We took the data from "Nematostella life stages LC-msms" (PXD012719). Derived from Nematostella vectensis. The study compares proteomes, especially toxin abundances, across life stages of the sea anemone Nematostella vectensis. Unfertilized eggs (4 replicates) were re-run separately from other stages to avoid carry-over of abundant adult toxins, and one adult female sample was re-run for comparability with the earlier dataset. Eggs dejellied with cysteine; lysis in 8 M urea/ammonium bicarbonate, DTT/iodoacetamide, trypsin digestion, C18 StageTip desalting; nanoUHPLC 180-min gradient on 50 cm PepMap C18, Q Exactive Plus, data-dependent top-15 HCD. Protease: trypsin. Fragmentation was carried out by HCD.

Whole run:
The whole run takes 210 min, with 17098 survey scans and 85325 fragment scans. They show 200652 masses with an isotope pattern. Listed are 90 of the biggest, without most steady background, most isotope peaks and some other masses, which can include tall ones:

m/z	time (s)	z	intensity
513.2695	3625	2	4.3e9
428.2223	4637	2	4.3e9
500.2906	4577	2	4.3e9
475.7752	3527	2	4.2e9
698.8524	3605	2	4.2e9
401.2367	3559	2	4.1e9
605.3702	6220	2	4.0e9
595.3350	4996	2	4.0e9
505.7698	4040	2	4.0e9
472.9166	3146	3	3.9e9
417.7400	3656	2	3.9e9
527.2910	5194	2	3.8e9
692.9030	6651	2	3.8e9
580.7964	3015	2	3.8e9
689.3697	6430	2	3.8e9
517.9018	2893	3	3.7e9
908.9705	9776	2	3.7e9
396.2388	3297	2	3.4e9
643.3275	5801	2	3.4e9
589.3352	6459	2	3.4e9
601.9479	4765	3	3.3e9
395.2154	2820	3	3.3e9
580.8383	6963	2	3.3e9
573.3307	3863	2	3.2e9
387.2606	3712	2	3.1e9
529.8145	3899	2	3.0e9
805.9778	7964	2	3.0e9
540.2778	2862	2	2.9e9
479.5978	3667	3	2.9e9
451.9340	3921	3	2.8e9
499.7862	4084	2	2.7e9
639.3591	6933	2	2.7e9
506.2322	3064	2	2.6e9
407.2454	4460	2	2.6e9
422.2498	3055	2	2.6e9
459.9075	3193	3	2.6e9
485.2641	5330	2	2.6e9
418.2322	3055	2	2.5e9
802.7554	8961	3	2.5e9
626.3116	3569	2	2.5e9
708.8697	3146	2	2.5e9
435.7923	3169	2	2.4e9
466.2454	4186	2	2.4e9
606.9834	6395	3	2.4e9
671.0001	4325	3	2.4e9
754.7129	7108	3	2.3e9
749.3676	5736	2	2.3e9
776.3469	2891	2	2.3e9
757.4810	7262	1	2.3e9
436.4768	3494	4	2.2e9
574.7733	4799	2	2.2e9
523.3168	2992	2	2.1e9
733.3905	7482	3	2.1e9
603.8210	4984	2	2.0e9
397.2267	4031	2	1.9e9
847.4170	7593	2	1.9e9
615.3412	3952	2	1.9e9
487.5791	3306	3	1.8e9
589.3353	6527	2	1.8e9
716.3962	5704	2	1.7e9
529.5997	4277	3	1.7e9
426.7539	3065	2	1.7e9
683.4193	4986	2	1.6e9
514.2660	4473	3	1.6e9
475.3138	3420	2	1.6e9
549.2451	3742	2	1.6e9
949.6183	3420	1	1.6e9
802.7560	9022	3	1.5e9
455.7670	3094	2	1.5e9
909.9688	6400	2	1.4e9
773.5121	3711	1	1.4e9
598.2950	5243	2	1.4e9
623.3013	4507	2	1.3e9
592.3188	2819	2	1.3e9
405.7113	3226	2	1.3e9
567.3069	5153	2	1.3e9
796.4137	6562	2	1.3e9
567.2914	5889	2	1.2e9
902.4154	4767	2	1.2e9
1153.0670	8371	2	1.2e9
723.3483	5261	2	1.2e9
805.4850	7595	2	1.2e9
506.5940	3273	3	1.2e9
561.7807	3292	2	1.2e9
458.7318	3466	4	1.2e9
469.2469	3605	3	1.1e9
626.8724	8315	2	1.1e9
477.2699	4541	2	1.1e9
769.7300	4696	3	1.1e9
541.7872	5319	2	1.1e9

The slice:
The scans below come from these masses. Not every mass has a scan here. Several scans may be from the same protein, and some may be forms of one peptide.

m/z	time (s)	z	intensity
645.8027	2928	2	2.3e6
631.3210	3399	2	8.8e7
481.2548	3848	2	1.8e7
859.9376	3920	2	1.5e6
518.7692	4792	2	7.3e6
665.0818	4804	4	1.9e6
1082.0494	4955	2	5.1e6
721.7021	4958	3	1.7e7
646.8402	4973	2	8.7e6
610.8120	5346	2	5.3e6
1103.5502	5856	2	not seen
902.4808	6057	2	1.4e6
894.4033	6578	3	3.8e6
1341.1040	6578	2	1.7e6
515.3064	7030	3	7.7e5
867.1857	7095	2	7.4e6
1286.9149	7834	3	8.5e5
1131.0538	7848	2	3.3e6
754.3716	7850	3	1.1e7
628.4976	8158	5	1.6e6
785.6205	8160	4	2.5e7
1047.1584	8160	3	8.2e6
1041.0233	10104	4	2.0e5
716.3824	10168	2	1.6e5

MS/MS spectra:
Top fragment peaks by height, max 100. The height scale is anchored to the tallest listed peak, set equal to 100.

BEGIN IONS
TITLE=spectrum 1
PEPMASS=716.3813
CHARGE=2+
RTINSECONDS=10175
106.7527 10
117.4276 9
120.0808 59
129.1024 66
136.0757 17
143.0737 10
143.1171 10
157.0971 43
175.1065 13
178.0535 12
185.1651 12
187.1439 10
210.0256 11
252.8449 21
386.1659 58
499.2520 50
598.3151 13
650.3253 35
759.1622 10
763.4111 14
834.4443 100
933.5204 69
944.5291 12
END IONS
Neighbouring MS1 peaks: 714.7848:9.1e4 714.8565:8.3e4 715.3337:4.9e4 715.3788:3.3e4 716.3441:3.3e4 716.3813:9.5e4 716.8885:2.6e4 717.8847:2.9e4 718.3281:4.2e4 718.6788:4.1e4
Peak identities: 650.3253 = y(5)+, 763.4111 = y(6)+, 834.4443 = y(7)+, 933.5204 = y(8)+, 157.0971 = b(1)+, 386.1659 = b(3)+, 499.2520 = b(4)+, 598.3151 = b(5)+, 129.1024 = a(1)+, 120.0808 = imm F
Proposed sequence: (carb)-LDNLVAIFDVNR (confidence 90%)

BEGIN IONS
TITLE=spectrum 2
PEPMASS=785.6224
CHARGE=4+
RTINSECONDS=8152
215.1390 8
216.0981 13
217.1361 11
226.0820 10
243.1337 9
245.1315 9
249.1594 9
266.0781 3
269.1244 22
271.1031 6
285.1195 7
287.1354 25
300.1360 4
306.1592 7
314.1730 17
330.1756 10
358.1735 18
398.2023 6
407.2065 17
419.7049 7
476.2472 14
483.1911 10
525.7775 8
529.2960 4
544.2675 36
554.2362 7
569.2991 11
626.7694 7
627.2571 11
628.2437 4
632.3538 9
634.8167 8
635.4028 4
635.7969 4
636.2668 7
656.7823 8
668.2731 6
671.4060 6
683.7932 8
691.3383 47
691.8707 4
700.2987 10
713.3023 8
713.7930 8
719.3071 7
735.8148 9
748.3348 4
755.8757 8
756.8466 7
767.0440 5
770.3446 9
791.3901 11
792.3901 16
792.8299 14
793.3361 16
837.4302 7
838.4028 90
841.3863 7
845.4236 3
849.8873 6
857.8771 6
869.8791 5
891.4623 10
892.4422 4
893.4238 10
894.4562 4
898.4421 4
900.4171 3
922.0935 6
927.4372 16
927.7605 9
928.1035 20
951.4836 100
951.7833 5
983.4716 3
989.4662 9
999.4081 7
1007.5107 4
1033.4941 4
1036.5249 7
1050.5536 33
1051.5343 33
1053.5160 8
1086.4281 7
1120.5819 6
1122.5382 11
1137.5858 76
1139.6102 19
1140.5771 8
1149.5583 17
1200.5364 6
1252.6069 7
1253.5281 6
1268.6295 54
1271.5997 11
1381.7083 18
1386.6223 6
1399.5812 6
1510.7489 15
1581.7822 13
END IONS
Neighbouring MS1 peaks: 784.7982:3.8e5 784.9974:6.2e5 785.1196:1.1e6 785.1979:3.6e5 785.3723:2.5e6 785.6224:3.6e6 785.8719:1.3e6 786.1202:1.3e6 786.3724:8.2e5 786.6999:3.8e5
Peak identities: 306.1592 = y(2)+, 407.2065 = y(3)+, 544.2675 = y(4)+, 691.3383 = y(5)+, 838.4028 = y(6)+, 419.7049 = y(6)++, 951.4836 = y(7)+, 476.2472 = y(7)++, 1050.5536 = y(8)+, 525.7775 = y(8)++, 1137.5858 = y(9)+, 569.2991 = y(9)++, 1268.6295 = y(10)+, 634.8167 = y(10)++, 1381.7083 = y(11)+, 1510.7489 = y(12)+, 755.8757 = y(12)++, 1581.7822 = y(13)+, 791.3901 = y(13)++, 891.4623 = y(15)++, 1149.5583 = y(20)++, 927.4372 = y(25)+++, 287.1354 = b(3)+, 358.1735 = b(4)+, 269.1244 = b(3)-H2O+, 554.2362 = b(12)-H2O++, 713.3023 = b(15)-H2O++, 713.7930 = b(15)-NH3++, 869.8791 = b(18)-H2O++, 330.1756 = a(4)+, 215.1390 = internal-EL-CO, 216.0981 = internal-TN, 217.1361 = internal-LM-CO, 243.1337 = internal-EL, 245.1315 = internal-LM, 314.1730 = internal-IAE
Proposed sequence: ATNASNSGHPTSC(cam)ASIAELMSVLFFHTMR via the M+2 peak (confidence 95%)

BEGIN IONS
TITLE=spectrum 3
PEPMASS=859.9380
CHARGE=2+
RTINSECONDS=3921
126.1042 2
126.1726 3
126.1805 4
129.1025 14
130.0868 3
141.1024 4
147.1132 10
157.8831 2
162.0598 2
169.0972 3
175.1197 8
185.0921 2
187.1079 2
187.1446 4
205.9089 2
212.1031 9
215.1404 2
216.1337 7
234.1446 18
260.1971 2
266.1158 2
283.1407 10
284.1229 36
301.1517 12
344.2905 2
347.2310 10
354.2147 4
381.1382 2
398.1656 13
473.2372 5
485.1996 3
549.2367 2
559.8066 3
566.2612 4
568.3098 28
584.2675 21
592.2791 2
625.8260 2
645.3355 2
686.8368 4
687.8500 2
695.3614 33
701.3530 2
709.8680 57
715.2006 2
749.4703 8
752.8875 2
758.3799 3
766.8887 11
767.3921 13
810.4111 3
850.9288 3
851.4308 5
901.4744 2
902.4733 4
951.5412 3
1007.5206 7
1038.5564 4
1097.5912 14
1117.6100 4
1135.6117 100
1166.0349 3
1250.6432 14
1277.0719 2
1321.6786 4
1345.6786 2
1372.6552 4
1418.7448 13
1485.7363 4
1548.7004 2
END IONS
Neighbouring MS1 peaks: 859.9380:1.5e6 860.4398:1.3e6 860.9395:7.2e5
Peak identities: 147.1132 = y(1)+, 234.1446 = y(2)+, 347.2310 = y(3)+, 749.4703 = y(6)+, 951.5412 = y(8)+, 1038.5564 = y(9)+, 1135.6117 = y(10)+, 568.3098 = y(10)++, 1250.6432 = y(11)+, 625.8260 = y(11)++, 1321.6786 = y(12)+, 1418.7448 = y(13)+, 709.8680 = y(13)++, 766.8887 = y(14)++, 810.4111 = y(15)++, 187.1079 = b(2)+, 301.1517 = b(3)+, 584.2675 = b(6)+, 1372.6552 = b(13)+, 686.8368 = b(13)++, 1485.7363 = b(14)+, 129.1025 = y(1)-H2O+, 130.0868 = y(1)-NH3+, 216.1337 = y(2)-H2O+, 1117.6100 = y(10)-H2O+, 701.3530 = y(13)-NH3++, 758.3799 = y(14)-NH3++, 169.0972 = b(2)-H2O+, 283.1407 = b(3)-H2O+, 284.1229 = b(3)-NH3+, 566.2612 = b(6)-H2O+, 850.9288 = prec-H2O++, 851.4308 = prec-NH3++, 185.0921 = internal-PS, 212.1031 = internal-NP, 398.1656 = internal-NPAD, 767.3921 = y(14)++ 13C
Proposed sequence: VSNPADPSSDRFVLSK (confidence 99%)

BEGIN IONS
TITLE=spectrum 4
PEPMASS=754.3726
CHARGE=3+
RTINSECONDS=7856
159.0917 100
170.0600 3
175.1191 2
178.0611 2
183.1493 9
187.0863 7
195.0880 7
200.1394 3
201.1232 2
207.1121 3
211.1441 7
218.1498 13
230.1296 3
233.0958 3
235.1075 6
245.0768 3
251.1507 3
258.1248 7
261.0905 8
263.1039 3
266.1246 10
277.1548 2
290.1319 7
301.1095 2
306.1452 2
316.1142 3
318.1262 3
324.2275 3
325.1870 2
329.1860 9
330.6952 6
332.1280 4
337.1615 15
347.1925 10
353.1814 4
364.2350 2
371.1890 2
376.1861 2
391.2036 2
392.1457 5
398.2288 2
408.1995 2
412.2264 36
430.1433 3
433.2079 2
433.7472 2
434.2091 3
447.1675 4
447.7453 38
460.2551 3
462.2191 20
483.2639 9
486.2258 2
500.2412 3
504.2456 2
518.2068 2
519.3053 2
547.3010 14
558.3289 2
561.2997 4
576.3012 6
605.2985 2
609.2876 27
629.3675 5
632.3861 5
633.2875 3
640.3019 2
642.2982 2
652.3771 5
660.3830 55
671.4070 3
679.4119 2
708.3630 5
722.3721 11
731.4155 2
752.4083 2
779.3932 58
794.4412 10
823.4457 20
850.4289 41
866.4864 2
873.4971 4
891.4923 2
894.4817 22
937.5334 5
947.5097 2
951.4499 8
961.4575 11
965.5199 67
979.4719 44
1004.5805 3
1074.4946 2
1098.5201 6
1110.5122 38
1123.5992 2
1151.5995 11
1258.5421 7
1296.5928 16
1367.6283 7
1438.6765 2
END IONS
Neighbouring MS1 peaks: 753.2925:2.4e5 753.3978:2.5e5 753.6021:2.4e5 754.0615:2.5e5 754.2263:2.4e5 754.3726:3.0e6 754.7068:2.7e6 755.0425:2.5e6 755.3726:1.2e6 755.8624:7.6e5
Peak identities: 218.1498 = y(2)+, 347.1925 = y(3)+, 462.2191 = y(4)+, 609.2876 = y(5)+, 722.3721 = y(6)+, 779.3932 = y(7)+, 850.4289 = y(8)+, 979.4719 = y(9)+, 1110.5122 = y(10)+, 1296.5928 = y(11)+, 1367.6283 = y(12)+, 1438.6765 = y(13)+, 195.0880 = b(2)+, 266.1246 = b(3)+, 337.1615 = b(4)+, 547.3010 = b(6)+, 660.3830 = b(7)+, 330.6952 = b(7)++, 823.4457 = b(8)+, 412.2264 = b(8)++, 894.4817 = b(9)+, 447.7453 = b(9)++, 965.5199 = b(10)+, 483.2639 = b(10)++, 1151.5995 = b(11)+, 576.3012 = b(11)++, 200.1394 = y(2)-H2O+, 201.1232 = y(2)-NH3+, 961.4575 = y(9)-H2O+, 947.5097 = b(10)-H2O+, 519.3053 = a(6)+, 632.3861 = a(7)+, 866.4864 = a(9)+, 1123.5992 = a(11)+, 183.1493 = internal-PI-CO, 207.1121 = internal-YA-CO, 211.1441 = internal-PI, 230.1296 = internal-AW-CO, 233.0958 = internal-ME-CO, 235.1075 = internal-YA, 245.0768 = internal-DE, 258.1248 = internal-AW, 261.0905 = internal-ME, 263.1039 = internal-FD, 277.1548 = internal-LY, 290.1319 = internal-WM-CO, 306.1452 = internal-YAA, 316.1142 = internal-DEA, 318.1262 = internal-WM, 324.2275 = internal-PIL, 332.1280 = internal-MEA, 376.1861 = internal-LFD, 392.1457 = internal-FDE, 433.2079 = internal-GLFD, 447.1675 = internal-WME, 518.2068 = internal-AWME, 558.3289 = internal-PILYA, 629.3675 = internal-PILYAA, 159.0917 = imm W
Proposed sequence: GHAAPILYAAWMEAGLFDEAK (confidence 99%)

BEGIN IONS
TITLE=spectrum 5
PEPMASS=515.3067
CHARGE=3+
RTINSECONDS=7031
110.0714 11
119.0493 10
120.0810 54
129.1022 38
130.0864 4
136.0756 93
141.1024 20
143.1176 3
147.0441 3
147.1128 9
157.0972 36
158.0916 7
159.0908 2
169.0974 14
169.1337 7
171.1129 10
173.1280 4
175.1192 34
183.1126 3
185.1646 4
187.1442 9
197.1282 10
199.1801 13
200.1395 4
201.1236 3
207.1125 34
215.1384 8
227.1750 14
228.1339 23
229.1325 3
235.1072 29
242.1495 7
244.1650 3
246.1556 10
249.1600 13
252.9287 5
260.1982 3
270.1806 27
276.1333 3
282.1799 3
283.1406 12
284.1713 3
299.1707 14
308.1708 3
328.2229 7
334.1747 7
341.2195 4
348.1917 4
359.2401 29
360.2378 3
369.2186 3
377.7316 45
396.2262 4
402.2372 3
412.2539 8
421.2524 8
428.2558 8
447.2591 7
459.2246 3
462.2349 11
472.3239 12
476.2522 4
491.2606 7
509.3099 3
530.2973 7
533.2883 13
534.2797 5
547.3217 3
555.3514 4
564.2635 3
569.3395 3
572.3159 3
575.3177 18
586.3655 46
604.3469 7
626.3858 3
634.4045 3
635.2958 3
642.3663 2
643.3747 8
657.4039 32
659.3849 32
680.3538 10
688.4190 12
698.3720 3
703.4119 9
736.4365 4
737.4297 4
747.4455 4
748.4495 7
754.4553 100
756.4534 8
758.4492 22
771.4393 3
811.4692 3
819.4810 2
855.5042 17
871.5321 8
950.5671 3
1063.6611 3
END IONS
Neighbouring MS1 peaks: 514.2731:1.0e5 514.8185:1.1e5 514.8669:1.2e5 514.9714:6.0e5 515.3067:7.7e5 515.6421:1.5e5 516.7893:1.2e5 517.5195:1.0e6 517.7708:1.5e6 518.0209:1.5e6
Peak identities: 175.1192 = y(1)+, 246.1556 = y(2)+, 359.2401 = y(3)+, 472.3239 = y(4)+, 586.3655 = y(5)+, 657.4039 = y(6)+, 754.4553 = y(7)+, 377.7316 = y(7)++, 855.5042 = y(8)+, 428.2558 = y(8)++, 235.1072 = b(2)+, 334.1747 = b(3)+, 462.2349 = b(4)+, 575.3177 = b(5)+, 158.0916 = y(1)-NH3+, 229.1325 = y(2)-NH3+, 569.3395 = y(5)-NH3+, 737.4297 = y(7)-NH3+, 369.2186 = y(7)-NH3++, 1063.6611 = y(10)-H2O+, 771.4393 = b(7)-H2O+, 207.1125 = a(2)+, 547.3217 = a(5)+, 141.1024 = internal-PA-CO, 143.1176 = internal-AV-CO, 169.0974 = internal-PA, 171.1129 = internal-AV, 187.1442 = internal-LT-CO, 197.1282 = internal-LT-H2O, 199.1801 = internal-LL-CO, 200.1395 = internal-VQ-CO, 215.1384 = internal-LT, 227.1750 = internal-LL, 228.1339 = internal-VQ, 242.1495 = internal-QL, 283.1406 = internal-PAN, 299.1707 = internal-AVQ, 328.2229 = internal-LLT, 341.2195 = internal-VQL, 396.2262 = internal-PANL, 412.2539 = internal-AVQL, 509.3099 = internal-PANLL, 136.0756 = imm Y
Proposed sequence: YAVQLLTPANLLAR via the M+1 peak (confidence 99%)

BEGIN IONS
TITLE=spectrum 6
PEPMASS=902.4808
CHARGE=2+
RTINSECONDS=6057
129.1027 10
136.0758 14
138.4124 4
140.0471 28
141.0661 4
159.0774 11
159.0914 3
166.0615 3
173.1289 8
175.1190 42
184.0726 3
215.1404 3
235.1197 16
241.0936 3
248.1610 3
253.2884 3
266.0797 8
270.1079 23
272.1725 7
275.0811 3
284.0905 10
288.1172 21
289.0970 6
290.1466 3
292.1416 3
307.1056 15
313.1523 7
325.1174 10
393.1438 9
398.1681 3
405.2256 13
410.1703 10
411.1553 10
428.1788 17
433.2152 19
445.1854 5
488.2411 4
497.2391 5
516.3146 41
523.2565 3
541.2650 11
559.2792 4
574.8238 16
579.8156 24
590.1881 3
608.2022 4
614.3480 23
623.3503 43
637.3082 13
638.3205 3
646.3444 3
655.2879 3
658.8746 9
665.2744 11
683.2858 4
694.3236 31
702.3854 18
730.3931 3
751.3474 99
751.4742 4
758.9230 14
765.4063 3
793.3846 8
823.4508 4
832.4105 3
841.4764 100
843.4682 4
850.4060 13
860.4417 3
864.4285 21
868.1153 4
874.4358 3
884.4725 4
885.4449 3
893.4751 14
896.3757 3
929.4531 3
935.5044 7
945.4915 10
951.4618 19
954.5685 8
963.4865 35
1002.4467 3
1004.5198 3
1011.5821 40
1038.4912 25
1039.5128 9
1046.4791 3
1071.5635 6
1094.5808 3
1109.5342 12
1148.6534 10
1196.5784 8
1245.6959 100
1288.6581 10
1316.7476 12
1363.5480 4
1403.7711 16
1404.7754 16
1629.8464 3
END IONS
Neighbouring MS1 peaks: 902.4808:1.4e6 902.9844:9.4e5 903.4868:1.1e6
Peak identities: 175.1190 = y(1)+, 290.1466 = y(2)+, 516.3146 = y(4)+, 841.4764 = y(7)+, 954.5685 = y(8)+, 1011.5821 = y(9)+, 1148.6534 = y(10)+, 574.8238 = y(10)++, 1245.6959 = y(11)+, 623.3503 = y(11)++, 1316.7476 = y(12)+, 658.8746 = y(12)++, 1403.7711 = y(13)+, 702.3854 = y(13)++, 758.9230 = y(14)++, 823.4508 = y(15)++, 159.0774 = b(2)+, 288.1172 = b(3)+, 488.2411 = b(5)+, 559.2792 = b(6)+, 793.3846 = b(8)+, 850.4060 = b(9)+, 963.4865 = b(10)+, 1288.6581 = b(13)+, 1629.8464 = b(16)+, 614.3480 = y(11)-H2O++, 141.0661 = b(2)-H2O+, 270.1079 = b(3)-H2O+, 541.2650 = b(6)-H2O+, 638.3205 = b(7)-H2O+, 945.4915 = b(10)-H2O+, 893.4751 = prec-H2O++, 235.1197 = internal-PH, 292.1416 = internal-PHG, 405.2256 = internal-PHGI, 1404.7754 = y(13)+ 13C
Proposed sequence: GTEISAPHGIPLDLLDR (confidence 99%)

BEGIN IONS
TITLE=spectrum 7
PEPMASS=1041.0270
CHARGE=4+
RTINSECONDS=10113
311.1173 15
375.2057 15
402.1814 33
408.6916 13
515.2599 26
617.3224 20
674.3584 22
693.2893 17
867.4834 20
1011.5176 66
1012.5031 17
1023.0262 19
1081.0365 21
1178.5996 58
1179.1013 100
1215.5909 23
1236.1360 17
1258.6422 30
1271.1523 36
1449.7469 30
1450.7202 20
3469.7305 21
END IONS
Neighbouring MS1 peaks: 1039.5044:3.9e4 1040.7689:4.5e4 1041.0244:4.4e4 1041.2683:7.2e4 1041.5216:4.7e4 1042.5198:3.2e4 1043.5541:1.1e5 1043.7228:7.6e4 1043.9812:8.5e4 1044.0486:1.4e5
Peak identities: none made
Proposed sequence: not identified

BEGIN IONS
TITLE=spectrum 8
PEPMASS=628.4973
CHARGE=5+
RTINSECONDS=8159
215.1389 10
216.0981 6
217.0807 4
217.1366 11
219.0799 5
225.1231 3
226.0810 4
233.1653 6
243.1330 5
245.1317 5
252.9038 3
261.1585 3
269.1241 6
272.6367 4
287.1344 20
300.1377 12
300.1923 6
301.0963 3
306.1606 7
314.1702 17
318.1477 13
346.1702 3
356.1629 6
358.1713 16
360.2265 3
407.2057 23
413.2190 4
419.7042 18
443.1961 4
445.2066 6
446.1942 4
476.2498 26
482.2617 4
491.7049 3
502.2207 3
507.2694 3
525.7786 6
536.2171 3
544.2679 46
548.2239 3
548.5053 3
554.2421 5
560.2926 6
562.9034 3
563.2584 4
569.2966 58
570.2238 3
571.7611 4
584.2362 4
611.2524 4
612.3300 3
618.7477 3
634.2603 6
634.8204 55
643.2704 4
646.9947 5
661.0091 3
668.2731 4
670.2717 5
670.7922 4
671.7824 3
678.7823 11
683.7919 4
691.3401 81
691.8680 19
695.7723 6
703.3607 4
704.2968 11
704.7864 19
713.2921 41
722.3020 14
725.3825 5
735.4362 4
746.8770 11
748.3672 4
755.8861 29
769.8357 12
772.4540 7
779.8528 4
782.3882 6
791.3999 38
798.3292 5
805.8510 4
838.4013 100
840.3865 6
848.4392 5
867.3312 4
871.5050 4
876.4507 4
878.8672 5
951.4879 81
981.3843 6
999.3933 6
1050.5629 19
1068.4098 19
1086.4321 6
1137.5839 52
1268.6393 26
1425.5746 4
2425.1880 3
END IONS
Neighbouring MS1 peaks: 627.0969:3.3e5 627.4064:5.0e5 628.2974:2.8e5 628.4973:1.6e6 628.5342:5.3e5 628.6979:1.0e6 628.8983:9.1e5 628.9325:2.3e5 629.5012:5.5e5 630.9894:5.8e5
Peak identities: 306.1606 = y(2)+, 407.2057 = y(3)+, 544.2679 = y(4)+, 272.6367 = y(4)++, 691.3401 = y(5)+, 346.1702 = y(5)++, 838.4013 = y(6)+, 419.7042 = y(6)++, 951.4879 = y(7)+, 476.2498 = y(7)++, 1050.5629 = y(8)+, 525.7786 = y(8)++, 1137.5839 = y(9)+, 569.2966 = y(9)++, 1268.6393 = y(10)+, 634.8204 = y(10)++, 755.8861 = y(12)++, 791.3999 = y(13)++, 287.1344 = b(3)+, 358.1713 = b(4)+, 445.2066 = b(5)+, 563.2584 = b(12)++, 643.2704 = b(13)++, 678.7823 = b(14)++, 722.3020 = b(15)++, 878.8672 = b(18)++, 560.2926 = y(9)-H2O++, 746.8770 = y(12)-H2O++, 782.3882 = y(13)-H2O++, 269.1241 = b(3)-H2O+, 554.2421 = b(12)-H2O++, 634.2603 = b(13)-H2O++, 670.2717 = b(14)-NH3++, 1425.5746 = b(15)-H2O+, 713.2921 = b(15)-H2O++, 769.8357 = b(16)-H2O++, 805.8510 = b(17)-NH3++, 215.1389 = internal-EL-CO, 216.0981 = internal-TN, 217.1366 = internal-LM-CO, 219.0799 = internal-MS, 225.1231 = internal-EL-H2O, 233.1653 = internal-LF-CO, 243.1330 = internal-EL, 245.1317 = internal-LM, 261.1585 = internal-LF, 300.1377 = internal-MSV-H2O, 300.1923 = internal-SVL, 314.1702 = internal-IAE, 318.1477 = internal-MSV, 360.2265 = internal-VLF
Proposed sequence: ATNASNSGHPTSC(cam)ASIAELMSVLFFHTMR via the M+1 peak (confidence 99%)

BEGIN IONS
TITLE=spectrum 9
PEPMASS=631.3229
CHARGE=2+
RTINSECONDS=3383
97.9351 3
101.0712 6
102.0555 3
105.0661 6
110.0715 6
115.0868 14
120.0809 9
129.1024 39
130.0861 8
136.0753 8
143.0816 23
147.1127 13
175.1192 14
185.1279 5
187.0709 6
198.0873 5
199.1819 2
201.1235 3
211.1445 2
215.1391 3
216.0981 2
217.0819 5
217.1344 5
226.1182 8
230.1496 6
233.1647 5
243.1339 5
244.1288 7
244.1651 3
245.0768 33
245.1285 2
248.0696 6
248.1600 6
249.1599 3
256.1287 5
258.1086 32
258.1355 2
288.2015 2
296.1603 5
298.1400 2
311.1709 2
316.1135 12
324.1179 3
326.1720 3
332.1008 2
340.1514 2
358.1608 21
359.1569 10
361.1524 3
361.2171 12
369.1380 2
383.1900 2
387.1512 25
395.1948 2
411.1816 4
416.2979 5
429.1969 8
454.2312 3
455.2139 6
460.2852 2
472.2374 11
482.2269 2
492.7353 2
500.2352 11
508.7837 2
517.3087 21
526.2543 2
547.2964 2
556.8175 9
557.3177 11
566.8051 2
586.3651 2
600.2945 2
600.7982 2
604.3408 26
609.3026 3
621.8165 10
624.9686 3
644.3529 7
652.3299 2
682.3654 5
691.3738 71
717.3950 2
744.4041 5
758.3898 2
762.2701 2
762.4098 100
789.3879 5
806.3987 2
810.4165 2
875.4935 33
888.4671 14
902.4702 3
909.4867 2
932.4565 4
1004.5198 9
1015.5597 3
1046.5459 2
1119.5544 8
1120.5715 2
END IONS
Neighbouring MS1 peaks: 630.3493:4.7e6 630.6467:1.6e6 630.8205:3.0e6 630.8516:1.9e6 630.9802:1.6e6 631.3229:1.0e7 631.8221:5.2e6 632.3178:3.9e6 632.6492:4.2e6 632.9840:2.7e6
Peak identities: 175.1192 = y(1)+, 361.2171 = y(3)+, 460.2852 = y(4)+, 517.3087 = y(5)+, 604.3408 = y(6)+, 691.3738 = y(7)+, 762.4098 = y(8)+, 875.4935 = y(9)+, 1119.5544 = y(11)+, 143.0816 = b(2)+, 258.1086 = b(3)+, 387.1512 = b(4)+, 500.2352 = b(5)+, 744.4041 = y(8)-H2O+, 369.1380 = b(4)-H2O+, 482.2269 = b(5)-H2O+, 115.0868 = a(2)+, 359.1569 = a(4)+, 472.2374 = a(5)+, 185.1279 = internal-LA, 187.0709 = internal-AD, 215.1391 = internal-EL-CO, 217.0819 = internal-DE-CO, 226.1182 = internal-SGV-H2O, 243.1339 = internal-EL, 244.1288 = internal-SGV, 245.0768 = internal-DE, 316.1135 = internal-ADE, 340.1514 = internal-DEL-H2O, 358.1608 = internal-DEL, 429.1969 = internal-ADEL, 102.0555 = imm E
Proposed sequence: AADELASSGVSVR (confidence 99%)

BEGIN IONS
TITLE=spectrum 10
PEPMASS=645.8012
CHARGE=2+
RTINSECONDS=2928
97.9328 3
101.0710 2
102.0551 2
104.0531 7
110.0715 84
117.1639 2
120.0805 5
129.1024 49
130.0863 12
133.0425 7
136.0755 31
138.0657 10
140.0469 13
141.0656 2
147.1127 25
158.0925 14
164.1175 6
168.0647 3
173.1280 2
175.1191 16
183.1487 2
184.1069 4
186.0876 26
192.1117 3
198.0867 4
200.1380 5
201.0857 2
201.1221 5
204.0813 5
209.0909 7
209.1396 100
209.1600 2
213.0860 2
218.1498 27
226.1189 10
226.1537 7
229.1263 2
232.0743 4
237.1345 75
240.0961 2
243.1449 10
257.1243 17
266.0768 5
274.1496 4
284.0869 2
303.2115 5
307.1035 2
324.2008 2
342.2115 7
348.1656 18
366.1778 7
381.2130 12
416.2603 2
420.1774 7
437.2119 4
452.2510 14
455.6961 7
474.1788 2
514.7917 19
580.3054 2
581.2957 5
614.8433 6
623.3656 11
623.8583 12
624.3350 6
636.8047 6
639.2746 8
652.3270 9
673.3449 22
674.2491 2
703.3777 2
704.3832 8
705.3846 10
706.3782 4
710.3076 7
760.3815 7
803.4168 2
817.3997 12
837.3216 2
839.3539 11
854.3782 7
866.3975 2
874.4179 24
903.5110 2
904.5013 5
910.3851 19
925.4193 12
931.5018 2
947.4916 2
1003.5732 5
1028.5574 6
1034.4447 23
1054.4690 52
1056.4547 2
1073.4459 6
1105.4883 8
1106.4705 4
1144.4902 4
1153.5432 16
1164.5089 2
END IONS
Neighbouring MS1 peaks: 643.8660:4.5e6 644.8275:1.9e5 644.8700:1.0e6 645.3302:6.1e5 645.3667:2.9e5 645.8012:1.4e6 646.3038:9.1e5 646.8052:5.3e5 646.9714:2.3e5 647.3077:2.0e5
Peak identities: 147.1127 = y(1)+, 218.1498 = y(2)+, 381.2130 = y(3)+, 452.2510 = y(4)+, 581.2957 = y(5)+, 652.3270 = y(6)+, 854.3782 = y(8)+, 925.4193 = y(9)+, 1054.4690 = y(10)+, 1153.5432 = y(11)+, 237.1345 = b(2)+, 366.1778 = b(3)+, 437.2119 = b(4)+, 639.2746 = b(6)+, 710.3076 = b(7)+, 839.3539 = b(8)+, 420.1774 = b(8)++, 910.3851 = b(9)+, 455.6961 = b(9)++, 1073.4459 = b(10)+, 1144.4902 = b(11)+, 129.1024 = y(1)-H2O+, 130.0863 = y(1)-NH3+, 200.1380 = y(2)-H2O+, 201.1221 = y(2)-NH3+, 348.1656 = b(3)-H2O+, 209.1396 = a(2)+, 636.8047 = prec-H2O++, 201.0857 = internal-EA, 102.0551 = imm E, 110.0715 = imm H, 136.0755 = imm Y
Proposed sequence: HVEASDAEAYAK (confidence 99%)

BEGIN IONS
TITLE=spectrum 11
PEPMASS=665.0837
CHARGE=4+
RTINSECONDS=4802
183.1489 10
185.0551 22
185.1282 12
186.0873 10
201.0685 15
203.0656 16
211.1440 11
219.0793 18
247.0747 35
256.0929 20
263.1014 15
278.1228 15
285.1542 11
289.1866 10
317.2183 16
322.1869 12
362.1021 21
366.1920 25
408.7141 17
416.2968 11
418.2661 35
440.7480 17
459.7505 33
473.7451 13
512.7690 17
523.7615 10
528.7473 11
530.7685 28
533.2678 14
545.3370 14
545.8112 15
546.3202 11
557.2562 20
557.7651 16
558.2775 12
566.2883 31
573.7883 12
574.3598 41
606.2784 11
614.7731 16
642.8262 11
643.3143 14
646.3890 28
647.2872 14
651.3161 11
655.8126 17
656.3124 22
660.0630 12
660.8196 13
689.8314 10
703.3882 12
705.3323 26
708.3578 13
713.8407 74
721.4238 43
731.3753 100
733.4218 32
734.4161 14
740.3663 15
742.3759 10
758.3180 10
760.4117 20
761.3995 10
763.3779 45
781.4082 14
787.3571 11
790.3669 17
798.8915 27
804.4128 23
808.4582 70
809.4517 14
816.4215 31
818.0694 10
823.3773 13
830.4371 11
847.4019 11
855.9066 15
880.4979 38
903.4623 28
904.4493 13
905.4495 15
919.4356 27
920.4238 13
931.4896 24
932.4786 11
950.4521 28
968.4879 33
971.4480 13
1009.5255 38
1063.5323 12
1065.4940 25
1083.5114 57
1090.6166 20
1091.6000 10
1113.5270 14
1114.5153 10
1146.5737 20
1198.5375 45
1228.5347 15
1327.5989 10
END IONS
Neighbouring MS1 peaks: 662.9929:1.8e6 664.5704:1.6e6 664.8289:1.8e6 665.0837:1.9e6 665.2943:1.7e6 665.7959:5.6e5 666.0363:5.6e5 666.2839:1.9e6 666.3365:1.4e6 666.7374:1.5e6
Peak identities: 705.3323 = y(5)+, 804.4128 = y(6)+, 919.4356 = y(7)+, 528.7473 = y(8)++, 1113.5270 = y(9)+, 557.2562 = y(9)++, 1228.5347 = y(10)+, 614.7731 = y(10)++, 1327.5989 = y(11)+, 713.8407 = y(12)++, 763.3779 = y(13)++, 798.8915 = y(14)++, 855.9066 = y(15)++, 703.3882 = b(6)+, 760.4117 = b(7)+, 473.7451 = b(8)++, 530.7685 = b(9)++, 566.2883 = b(10)++, 558.2775 = y(4)-H2O+, 790.3669 = y(14)-NH3++, 847.4019 = y(15)-NH3++, 557.7651 = b(10)-NH3++, 285.1542 = internal-NAV
Proposed sequence: KRAEAFGWNAVVVDGHDVEQIC(cam)R via the M+1 peak (confidence 99%)

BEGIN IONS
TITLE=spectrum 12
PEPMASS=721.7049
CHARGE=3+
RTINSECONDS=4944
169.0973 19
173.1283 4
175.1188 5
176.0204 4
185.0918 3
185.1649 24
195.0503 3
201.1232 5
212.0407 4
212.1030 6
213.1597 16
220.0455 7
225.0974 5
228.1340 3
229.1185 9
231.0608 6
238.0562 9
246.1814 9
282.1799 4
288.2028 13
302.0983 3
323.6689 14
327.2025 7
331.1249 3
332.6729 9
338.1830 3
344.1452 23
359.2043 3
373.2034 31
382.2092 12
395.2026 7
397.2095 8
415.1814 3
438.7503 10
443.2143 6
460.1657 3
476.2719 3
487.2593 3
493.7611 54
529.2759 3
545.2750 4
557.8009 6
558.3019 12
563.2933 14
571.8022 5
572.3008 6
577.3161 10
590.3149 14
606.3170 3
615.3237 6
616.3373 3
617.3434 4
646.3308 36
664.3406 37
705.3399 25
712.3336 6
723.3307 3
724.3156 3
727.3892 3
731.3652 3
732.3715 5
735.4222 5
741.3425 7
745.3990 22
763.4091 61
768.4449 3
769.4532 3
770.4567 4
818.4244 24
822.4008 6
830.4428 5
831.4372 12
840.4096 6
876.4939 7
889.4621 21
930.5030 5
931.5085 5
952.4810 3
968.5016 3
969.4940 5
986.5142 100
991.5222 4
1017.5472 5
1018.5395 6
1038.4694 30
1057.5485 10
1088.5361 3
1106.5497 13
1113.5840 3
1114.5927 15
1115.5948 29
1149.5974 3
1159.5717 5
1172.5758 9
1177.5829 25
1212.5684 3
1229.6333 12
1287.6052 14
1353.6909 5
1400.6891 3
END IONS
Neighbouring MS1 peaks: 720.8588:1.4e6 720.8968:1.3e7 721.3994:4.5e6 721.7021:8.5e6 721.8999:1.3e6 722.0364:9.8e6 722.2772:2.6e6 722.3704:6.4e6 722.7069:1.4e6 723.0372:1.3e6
Peak identities: 246.1814 = y(2)+, 476.2719 = y(4)+, 590.3149 = y(5)+, 705.3399 = y(6)+, 818.4244 = y(7)+, 889.4621 = y(8)+, 986.5142 = y(9)+, 493.7611 = y(9)++, 1057.5485 = y(10)+, 529.2759 = y(10)++, 1172.5758 = y(11)+, 1287.6052 = y(12)+, 1400.6891 = y(13)+, 225.0974 = b(2)+, 338.1830 = b(3)+, 395.2026 = b(4)+, 563.2933 = b(6)+, 664.3406 = b(7)+, 332.6729 = b(7)++, 763.4091 = b(8)+, 382.2092 = b(8)++, 876.4939 = b(9)+, 438.7503 = b(9)++, 991.5222 = b(10)+, 1106.5497 = b(11)+, 1177.5829 = b(12)+, 572.3008 = y(5)-H2O+, 968.5016 = y(9)-H2O+, 969.4940 = y(9)-NH3+, 646.3308 = b(7)-H2O+, 323.6689 = b(7)-H2O++, 745.3990 = b(8)-H2O+, 373.2034 = b(8)-H2O++, 487.2593 = b(10)-H2O++, 1088.5361 = b(11)-H2O+, 1159.5717 = b(12)-H2O+, 169.0973 = internal-PA, 173.1283 = internal-SL-CO, 185.1649 = internal-VI-CO, 201.1232 = internal-SL, 213.1597 = internal-VI, 229.1185 = internal-ID, 231.0608 = internal-DD, 282.1799 = internal-PAI, 302.0983 = internal-DDA, 331.1249 = internal-DNT, 344.1452 = internal-IDD, 397.2095 = internal-PAID, 415.1814 = internal-IDDA, 443.2143 = internal-VIDD, 460.1657 = internal-DNTE
Proposed sequence: HSLGPATVIDDAPAIDNTEVK (confidence 99%)

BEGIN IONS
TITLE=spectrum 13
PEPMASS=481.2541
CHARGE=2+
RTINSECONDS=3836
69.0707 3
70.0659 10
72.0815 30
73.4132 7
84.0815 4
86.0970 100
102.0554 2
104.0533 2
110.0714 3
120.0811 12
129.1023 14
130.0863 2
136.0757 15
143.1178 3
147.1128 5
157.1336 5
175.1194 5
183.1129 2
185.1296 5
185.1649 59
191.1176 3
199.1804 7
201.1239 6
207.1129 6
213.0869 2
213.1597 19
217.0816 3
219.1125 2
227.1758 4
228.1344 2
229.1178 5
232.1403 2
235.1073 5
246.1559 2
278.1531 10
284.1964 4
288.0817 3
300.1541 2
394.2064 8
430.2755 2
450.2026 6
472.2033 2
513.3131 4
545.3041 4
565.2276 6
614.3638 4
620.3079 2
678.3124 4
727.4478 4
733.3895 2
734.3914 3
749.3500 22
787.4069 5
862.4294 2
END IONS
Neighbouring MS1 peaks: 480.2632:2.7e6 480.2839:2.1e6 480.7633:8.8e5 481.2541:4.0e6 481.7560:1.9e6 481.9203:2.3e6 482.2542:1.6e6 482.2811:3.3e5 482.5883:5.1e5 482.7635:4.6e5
Peak identities: 147.1128 = y(1)+, 278.1531 = y(2)+, 450.2026 = y(4)+, 565.2276 = y(5)+, 678.3124 = y(6)+, 749.3500 = y(7)+, 862.4294 = y(8)+, 213.1597 = b(2)+, 284.1964 = b(3)+, 129.1023 = y(1)-H2O+, 130.0863 = y(1)-NH3+, 185.1649 = a(2)+, 157.1336 = internal-IA-CO, 185.1296 = internal-IA, 201.1239 = internal-LD-CO, 229.1178 = internal-LD, 288.0817 = internal-DGD, 300.1541 = internal-ALD, 72.0815 = imm V, 84.0815 = imm K-NH3, 86.0970 = imm L/I, 104.0533 = imm M
Proposed sequence: VIALDGDMK (confidence 99%)

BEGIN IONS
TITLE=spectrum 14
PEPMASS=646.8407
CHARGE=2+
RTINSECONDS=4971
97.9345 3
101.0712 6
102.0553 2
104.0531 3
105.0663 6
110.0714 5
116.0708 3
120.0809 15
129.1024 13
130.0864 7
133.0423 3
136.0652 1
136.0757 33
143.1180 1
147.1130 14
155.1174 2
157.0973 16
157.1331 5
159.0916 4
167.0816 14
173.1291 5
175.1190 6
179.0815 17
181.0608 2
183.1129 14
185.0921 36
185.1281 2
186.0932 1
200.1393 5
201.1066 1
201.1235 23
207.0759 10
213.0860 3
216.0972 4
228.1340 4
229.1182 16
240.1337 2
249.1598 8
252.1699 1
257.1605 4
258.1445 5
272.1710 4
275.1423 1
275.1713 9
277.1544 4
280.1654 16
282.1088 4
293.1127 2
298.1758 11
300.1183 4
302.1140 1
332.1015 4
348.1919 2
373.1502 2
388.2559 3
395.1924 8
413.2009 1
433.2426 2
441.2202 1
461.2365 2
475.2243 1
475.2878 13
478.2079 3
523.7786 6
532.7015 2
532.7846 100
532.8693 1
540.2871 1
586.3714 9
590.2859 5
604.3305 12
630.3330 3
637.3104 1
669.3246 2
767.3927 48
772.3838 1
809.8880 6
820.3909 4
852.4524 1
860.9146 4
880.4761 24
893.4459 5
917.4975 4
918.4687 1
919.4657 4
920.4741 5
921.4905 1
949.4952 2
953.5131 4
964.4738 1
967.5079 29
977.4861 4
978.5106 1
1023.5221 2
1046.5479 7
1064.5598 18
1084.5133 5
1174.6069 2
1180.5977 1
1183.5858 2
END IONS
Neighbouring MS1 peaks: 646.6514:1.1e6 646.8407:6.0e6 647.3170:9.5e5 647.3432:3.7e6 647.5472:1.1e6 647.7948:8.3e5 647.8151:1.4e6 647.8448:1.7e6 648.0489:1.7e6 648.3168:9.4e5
Peak identities: 147.1130 = y(1)+, 275.1713 = y(2)+, 388.2559 = y(3)+, 475.2878 = y(4)+, 604.3305 = y(5)+, 767.3927 = y(6)+, 880.4761 = y(7)+, 967.5079 = y(8)+, 1064.5598 = y(9)+, 532.7846 = y(9)++, 229.1182 = b(2)+, 413.2009 = b(4)+, 129.1024 = y(1)-H2O+, 130.0864 = y(1)-NH3+, 257.1605 = y(2)-H2O+, 258.1445 = y(2)-NH3+, 949.4952 = y(8)-H2O+, 1046.5479 = y(9)-H2O+, 523.7786 = y(9)-H2O++, 395.1924 = b(4)-H2O+, 201.1235 = a(2)+, 298.1758 = a(3)+, 157.0973 = internal-PS-CO, 167.0816 = internal-PS-H2O, 185.0921 = internal-PS, 213.0860 = internal-DP, 249.1598 = internal-IY-CO, 277.1544 = internal-IY, 282.1088 = internal-DPS-H2O, 293.1127 = internal-YE, 300.1183 = internal-DPS, 461.2365 = internal-PSIY, 590.2859 = internal-PSIYE, 101.0712 = imm Q, 102.0553 = imm E, 136.0757 = imm Y, 186.0932 = internal-PS 13C
Proposed sequence: LDPSIYESLQK (confidence 99%)

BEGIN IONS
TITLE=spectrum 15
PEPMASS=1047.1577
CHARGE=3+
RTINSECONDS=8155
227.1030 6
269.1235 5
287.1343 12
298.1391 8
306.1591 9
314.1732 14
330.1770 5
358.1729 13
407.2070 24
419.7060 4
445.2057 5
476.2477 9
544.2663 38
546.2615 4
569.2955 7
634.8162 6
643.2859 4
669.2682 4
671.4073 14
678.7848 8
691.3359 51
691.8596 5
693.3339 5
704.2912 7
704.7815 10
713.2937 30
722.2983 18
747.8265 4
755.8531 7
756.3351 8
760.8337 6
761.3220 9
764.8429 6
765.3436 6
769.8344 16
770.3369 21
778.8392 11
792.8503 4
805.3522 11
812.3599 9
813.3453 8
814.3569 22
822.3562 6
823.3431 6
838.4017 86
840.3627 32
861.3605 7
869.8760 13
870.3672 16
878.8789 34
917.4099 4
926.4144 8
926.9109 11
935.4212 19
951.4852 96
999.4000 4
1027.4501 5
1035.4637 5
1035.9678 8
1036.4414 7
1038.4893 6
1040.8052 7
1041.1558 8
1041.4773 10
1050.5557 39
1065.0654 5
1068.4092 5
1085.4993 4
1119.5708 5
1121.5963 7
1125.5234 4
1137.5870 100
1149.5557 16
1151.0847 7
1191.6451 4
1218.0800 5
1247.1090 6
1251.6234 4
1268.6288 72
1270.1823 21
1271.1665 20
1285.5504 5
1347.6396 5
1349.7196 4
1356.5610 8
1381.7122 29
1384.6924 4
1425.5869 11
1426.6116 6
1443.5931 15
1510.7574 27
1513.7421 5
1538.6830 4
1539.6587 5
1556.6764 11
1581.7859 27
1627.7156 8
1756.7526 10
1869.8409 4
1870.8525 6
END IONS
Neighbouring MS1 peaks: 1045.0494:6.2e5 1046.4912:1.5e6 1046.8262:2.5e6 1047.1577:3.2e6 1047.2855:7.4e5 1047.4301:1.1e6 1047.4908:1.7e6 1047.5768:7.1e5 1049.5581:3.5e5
Peak identities: 306.1591 = y(2)+, 407.2070 = y(3)+, 544.2663 = y(4)+, 691.3359 = y(5)+, 838.4017 = y(6)+, 419.7060 = y(6)++, 951.4852 = y(7)+, 476.2477 = y(7)++, 1050.5557 = y(8)+, 1137.5870 = y(9)+, 569.2955 = y(9)++, 1268.6288 = y(10)+, 634.8162 = y(10)++, 1381.7122 = y(11)+, 1510.7574 = y(12)+, 1581.7859 = y(13)+, 1149.5557 = y(20)++, 1218.0800 = y(21)++, 287.1343 = b(3)+, 358.1729 = b(4)+, 445.2057 = b(5)+, 840.3627 = b(9)+, 1356.5610 = b(14)+, 678.7848 = b(14)++, 1443.5931 = b(15)+, 722.2983 = b(15)++, 1556.6764 = b(16)+, 778.8392 = b(16)++, 1627.7156 = b(17)+, 814.3569 = b(17)++, 1756.7526 = b(18)+, 878.8789 = b(18)++, 1869.8409 = b(19)+, 935.4212 = b(19)++, 1119.5708 = y(9)-H2O+, 269.1235 = b(3)-H2O+, 822.3562 = b(9)-H2O+, 1425.5869 = b(15)-H2O+, 713.2937 = b(15)-H2O++, 1539.6587 = b(16)-NH3+, 769.8344 = b(16)-H2O++, 770.3369 = b(16)-NH3++, 805.3522 = b(17)-H2O++, 869.8760 = b(18)-H2O++, 870.3672 = b(18)-NH3++, 926.4144 = b(19)-H2O++, 926.9109 = b(19)-NH3++, 1035.4637 = b(21)-H2O++, 330.1770 = a(4)+, 812.3599 = a(9)+, 1040.8052 = prec-NH3+++, 314.1732 = internal-IAE, 1035.9678 = b(21)-H2O++ 13C, 1870.8525 = b(19)+ 13C
Proposed sequence: ATNASNSGHPTSC(cam)ASIAELMSVLFFHTMR via the M+2 peak (confidence 99%)

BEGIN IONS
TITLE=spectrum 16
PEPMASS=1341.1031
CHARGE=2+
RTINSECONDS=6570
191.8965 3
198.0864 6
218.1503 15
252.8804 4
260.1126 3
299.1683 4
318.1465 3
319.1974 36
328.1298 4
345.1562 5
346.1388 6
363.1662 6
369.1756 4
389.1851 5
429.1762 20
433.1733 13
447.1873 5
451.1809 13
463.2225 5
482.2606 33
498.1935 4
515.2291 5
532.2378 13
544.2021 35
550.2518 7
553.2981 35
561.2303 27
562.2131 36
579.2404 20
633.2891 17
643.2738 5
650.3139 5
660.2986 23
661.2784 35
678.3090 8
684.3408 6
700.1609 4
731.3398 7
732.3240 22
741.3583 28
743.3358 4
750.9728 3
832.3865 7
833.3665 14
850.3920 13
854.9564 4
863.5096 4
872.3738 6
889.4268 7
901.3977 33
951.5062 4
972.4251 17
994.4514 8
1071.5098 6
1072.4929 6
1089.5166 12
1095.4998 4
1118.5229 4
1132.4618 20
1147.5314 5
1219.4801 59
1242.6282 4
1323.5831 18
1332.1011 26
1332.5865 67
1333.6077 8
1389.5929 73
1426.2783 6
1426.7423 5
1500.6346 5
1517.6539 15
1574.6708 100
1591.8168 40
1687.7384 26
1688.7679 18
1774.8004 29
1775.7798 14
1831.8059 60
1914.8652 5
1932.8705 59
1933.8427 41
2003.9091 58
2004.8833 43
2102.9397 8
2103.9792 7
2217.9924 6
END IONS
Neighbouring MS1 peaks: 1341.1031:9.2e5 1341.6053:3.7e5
Peak identities: 218.1503 = y(2)+, 319.1974 = y(3)+, 482.2606 = y(4)+, 553.2981 = y(5)+, 684.3408 = y(6)+, 741.3583 = y(7)+, 901.3977 = y(8)+, 972.4251 = y(9)+, 1132.4618 = y(10)+, 1219.4801 = y(11)+, 1332.5865 = y(12)+, 1389.5929 = y(13)+, 1517.6539 = y(14)+, 1574.6708 = y(15)+, 1687.7384 = y(16)+, 1774.8004 = y(17)+, 1831.8059 = y(18)+, 1932.8705 = y(19)+, 2003.9091 = y(20)+, 2102.9397 = y(21)+, 2217.9924 = y(22)+, 363.1662 = b(3)+, 579.2404 = b(5)+, 678.3090 = b(6)+, 850.3920 = b(8)+, 994.4514 = b(10)+, 1500.6346 = y(14)-NH3+, 1914.8652 = y(19)-H2O+, 198.0864 = b(2)-H2O+, 345.1562 = b(3)-H2O+, 346.1388 = b(3)-NH3+, 447.1873 = b(4)-NH3+, 561.2303 = b(5)-H2O+, 562.2131 = b(5)-NH3+, 660.2986 = b(6)-H2O+, 661.2784 = b(6)-NH3+, 731.3398 = b(7)-H2O+, 732.3240 = b(7)-NH3+, 832.3865 = b(8)-H2O+, 833.3665 = b(8)-NH3+, 1089.5166 = b(11)-H2O+, 1147.5314 = b(12)-NH3+, 650.3139 = a(6)+, 1332.1011 = prec-H2O++, 451.1809 = internal-SFTD
Proposed sequence: QSFTDVATGSLGQGLSC(cam)AC(cam)GMAYTAK (confidence 99%)

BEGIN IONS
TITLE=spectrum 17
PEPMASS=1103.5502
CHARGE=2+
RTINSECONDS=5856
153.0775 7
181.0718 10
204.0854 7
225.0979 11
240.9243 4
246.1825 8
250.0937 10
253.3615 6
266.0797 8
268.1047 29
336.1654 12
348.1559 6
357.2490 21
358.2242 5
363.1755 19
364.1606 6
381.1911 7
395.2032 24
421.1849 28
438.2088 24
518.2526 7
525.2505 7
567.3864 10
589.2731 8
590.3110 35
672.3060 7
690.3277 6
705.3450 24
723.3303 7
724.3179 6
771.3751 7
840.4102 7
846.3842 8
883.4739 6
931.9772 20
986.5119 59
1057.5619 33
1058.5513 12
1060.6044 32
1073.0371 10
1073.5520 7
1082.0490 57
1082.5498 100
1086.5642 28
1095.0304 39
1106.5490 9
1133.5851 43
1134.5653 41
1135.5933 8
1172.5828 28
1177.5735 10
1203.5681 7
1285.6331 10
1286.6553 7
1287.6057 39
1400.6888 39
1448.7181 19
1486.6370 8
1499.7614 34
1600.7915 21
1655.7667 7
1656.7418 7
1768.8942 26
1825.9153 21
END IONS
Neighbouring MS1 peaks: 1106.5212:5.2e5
Compared with scan 12, the neutral mass is about 42.99 Da heavier. The peaks in common include that scan's y(2)+, y(5)+, y(6)+, y(9)+, y(10)+, y(11)+, y(12)+ and y(13)+.
Peak identities: 246.1825 = y(2)+, 590.3110 = y(5)+, 705.3450 = y(6)+, 986.5119 = y(9)+, 1057.5619 = y(10)+, 1172.5828 = y(11)+, 1287.6057 = y(12)+, 1400.6888 = y(13)+, 1499.7614 = y(14)+, 1600.7915 = y(15)+, 1768.8942 = y(17)+, 1825.9153 = y(18)+, 181.0718 = b(1)+, 268.1047 = b(2)+, 381.1911 = b(3)+, 438.2088 = b(4)+, 250.0937 = b(2)-H2O+, 363.1755 = b(3)-H2O+, 153.0775 = a(1)+, 1095.0304 = prec-NH3++
Proposed sequence: (carb)-HSLGPATVIDDAPAIDNTEVK (confidence 90%)

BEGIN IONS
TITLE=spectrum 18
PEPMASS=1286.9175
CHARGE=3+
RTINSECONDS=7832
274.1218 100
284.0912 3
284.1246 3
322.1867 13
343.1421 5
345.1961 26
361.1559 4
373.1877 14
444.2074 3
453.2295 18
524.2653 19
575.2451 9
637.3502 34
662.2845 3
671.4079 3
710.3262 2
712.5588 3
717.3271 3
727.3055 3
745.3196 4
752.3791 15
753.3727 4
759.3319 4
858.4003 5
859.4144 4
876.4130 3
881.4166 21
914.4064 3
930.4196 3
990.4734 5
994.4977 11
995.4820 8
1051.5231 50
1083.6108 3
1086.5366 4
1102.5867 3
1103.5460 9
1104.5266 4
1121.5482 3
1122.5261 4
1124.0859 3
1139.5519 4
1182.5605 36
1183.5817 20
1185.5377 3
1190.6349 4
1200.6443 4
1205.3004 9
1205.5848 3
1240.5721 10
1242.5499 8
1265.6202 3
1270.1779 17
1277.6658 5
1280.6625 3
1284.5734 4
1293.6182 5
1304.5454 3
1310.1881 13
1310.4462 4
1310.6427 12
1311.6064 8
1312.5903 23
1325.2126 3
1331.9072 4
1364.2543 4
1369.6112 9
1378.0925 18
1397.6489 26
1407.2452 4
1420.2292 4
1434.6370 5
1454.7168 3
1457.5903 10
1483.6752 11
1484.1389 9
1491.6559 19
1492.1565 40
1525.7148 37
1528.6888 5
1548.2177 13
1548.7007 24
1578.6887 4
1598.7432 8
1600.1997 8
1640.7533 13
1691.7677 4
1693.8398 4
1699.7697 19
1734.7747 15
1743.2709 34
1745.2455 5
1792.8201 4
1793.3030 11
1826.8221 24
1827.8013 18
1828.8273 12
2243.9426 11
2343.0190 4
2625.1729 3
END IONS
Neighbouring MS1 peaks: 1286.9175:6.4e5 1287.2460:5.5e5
Peak identities: 322.1867 = y(2)+, 453.2295 = y(3)+, 524.2653 = y(4)+, 637.3502 = y(5)+, 752.3791 = y(6)+, 881.4166 = y(7)+, 994.4977 = y(8)+, 1051.5231 = y(9)+, 1182.5605 = y(10)+, 1310.6427 = y(11)+, 1397.6489 = y(12)+, 1525.7148 = y(14)+, 1640.7533 = y(15)+, 1826.8221 = y(17)+, 2243.9426 = y(21)+, 2343.0190 = y(22)+, 1240.5721 = y(23)++, 1312.5903 = y(25)++, 1378.0925 = y(26)++, 1434.6370 = y(27)++, 1491.6559 = y(28)++, 1548.2177 = y(29)++, 1598.7432 = y(30)++, 1699.7697 = y(32)++, 1743.2709 = y(33)++, 1792.8201 = y(34)++, 274.1218 = b(3)+, 373.1877 = b(4)+, 575.2451 = b(6)+, 662.2845 = b(7)+, 876.4130 = b(9)+, 990.4734 = b(10)+, 1103.5460 = b(11)+, 1293.6182 = y(11)-NH3+, 1369.6112 = y(26)-NH3++, 1734.7747 = y(33)-NH3++, 745.3196 = b(8)-H2O+, 858.4003 = b(9)-H2O+, 345.1961 = a(4)+, 343.1421 = internal-C(cam)SI-H2O, 361.1559 = internal-C(cam)SI, 1492.1565 = y(28)++ 13C
Proposed sequence: MAAVSDSTINIMGSHVGC(cam)SIGEDGASQMGLEDLAMFR via the M+1 peak (confidence 99%)

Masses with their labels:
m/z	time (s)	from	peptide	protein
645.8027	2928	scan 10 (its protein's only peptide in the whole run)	HVEASDAEAYAK	Ras-related protein Rab-21 (A7SMT0) (rests on one peptide)
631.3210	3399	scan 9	AADELASSGVSVR	transketolase (A7RT86)
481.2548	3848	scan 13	VIALDGDMK	transketolase (A7RT86)
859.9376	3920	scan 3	VSNPADPSSDRFVLSK	transketolase (A7RT86)
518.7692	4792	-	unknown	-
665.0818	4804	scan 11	KRAEAFGWNAVVVDGHDVEQIC(cam)R via the M+1 peak	transketolase (A7RT86)
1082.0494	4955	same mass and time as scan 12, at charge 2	HSLGPATVIDDAPAIDNTEVK	transketolase (A7RT86)
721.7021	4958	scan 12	HSLGPATVIDDAPAIDNTEVK	transketolase (A7RT86)
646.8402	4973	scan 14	LDPSIYESLQK	RuvB-like helicase (A7S760)
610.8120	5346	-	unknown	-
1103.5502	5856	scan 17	(carb)-HSLGPATVIDDAPAIDNTEVK	transketolase (A7RT86)
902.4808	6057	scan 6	GTEISAPHGIPLDLLDR	RuvB-like helicase (A7S760)
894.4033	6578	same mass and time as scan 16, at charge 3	QSFTDVATGSLGQGLSC(cam)AC(cam)GMAYTAK	transketolase (A7RT86)
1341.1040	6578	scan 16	QSFTDVATGSLGQGLSC(cam)AC(cam)GMAYTAK	transketolase (A7RT86)
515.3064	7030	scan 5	YAVQLLTPANLLAR via the M+1 peak	RuvB-like helicase (A7S760)
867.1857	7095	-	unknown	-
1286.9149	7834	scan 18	MAAVSDSTINIMGSHVGC(cam)SIGEDGASQMGLEDLAMFR via the M+1 peak	transketolase (A7RT86)
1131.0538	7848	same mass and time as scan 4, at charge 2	GHAAPILYAAWMEAGLFDEAK	transketolase (A7RT86)
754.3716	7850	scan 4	GHAAPILYAAWMEAGLFDEAK	transketolase (A7RT86)
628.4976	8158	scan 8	ATNASNSGHPTSC(cam)ASIAELMSVLFFHTMR via the M+1 peak	transketolase (A7RT86)
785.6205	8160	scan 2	ATNASNSGHPTSC(cam)ASIAELMSVLFFHTMR via the M+2 peak	transketolase (A7RT86)
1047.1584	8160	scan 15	ATNASNSGHPTSC(cam)ASIAELMSVLFFHTMR via the M+2 peak	transketolase (A7RT86)
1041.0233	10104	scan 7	unknown	-
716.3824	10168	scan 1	(carb)-LDNLVAIFDVNR	transketolase (A7RT86)

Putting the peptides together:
- Scans 1, 2, 3, 4, 8, 9, 11, 12, 13, 15, 16, 17 and 18: 10 peptides of transketolase (NEMVEDRAFT_v1g162417, A7RT86). These scans cover residues 30-58, 61-97, 116-141, 176-187, 205-227, 286-306, 339-347, 406-442 and 522-534 of its 624 residues.
- Scans 5, 6 and 14: 3 peptides of RuvB-like helicase (NEMVEDRAFT_v1g186514, A7S760). These scans cover residues 172-182, 340-356 and 404-417 of its 455 residues.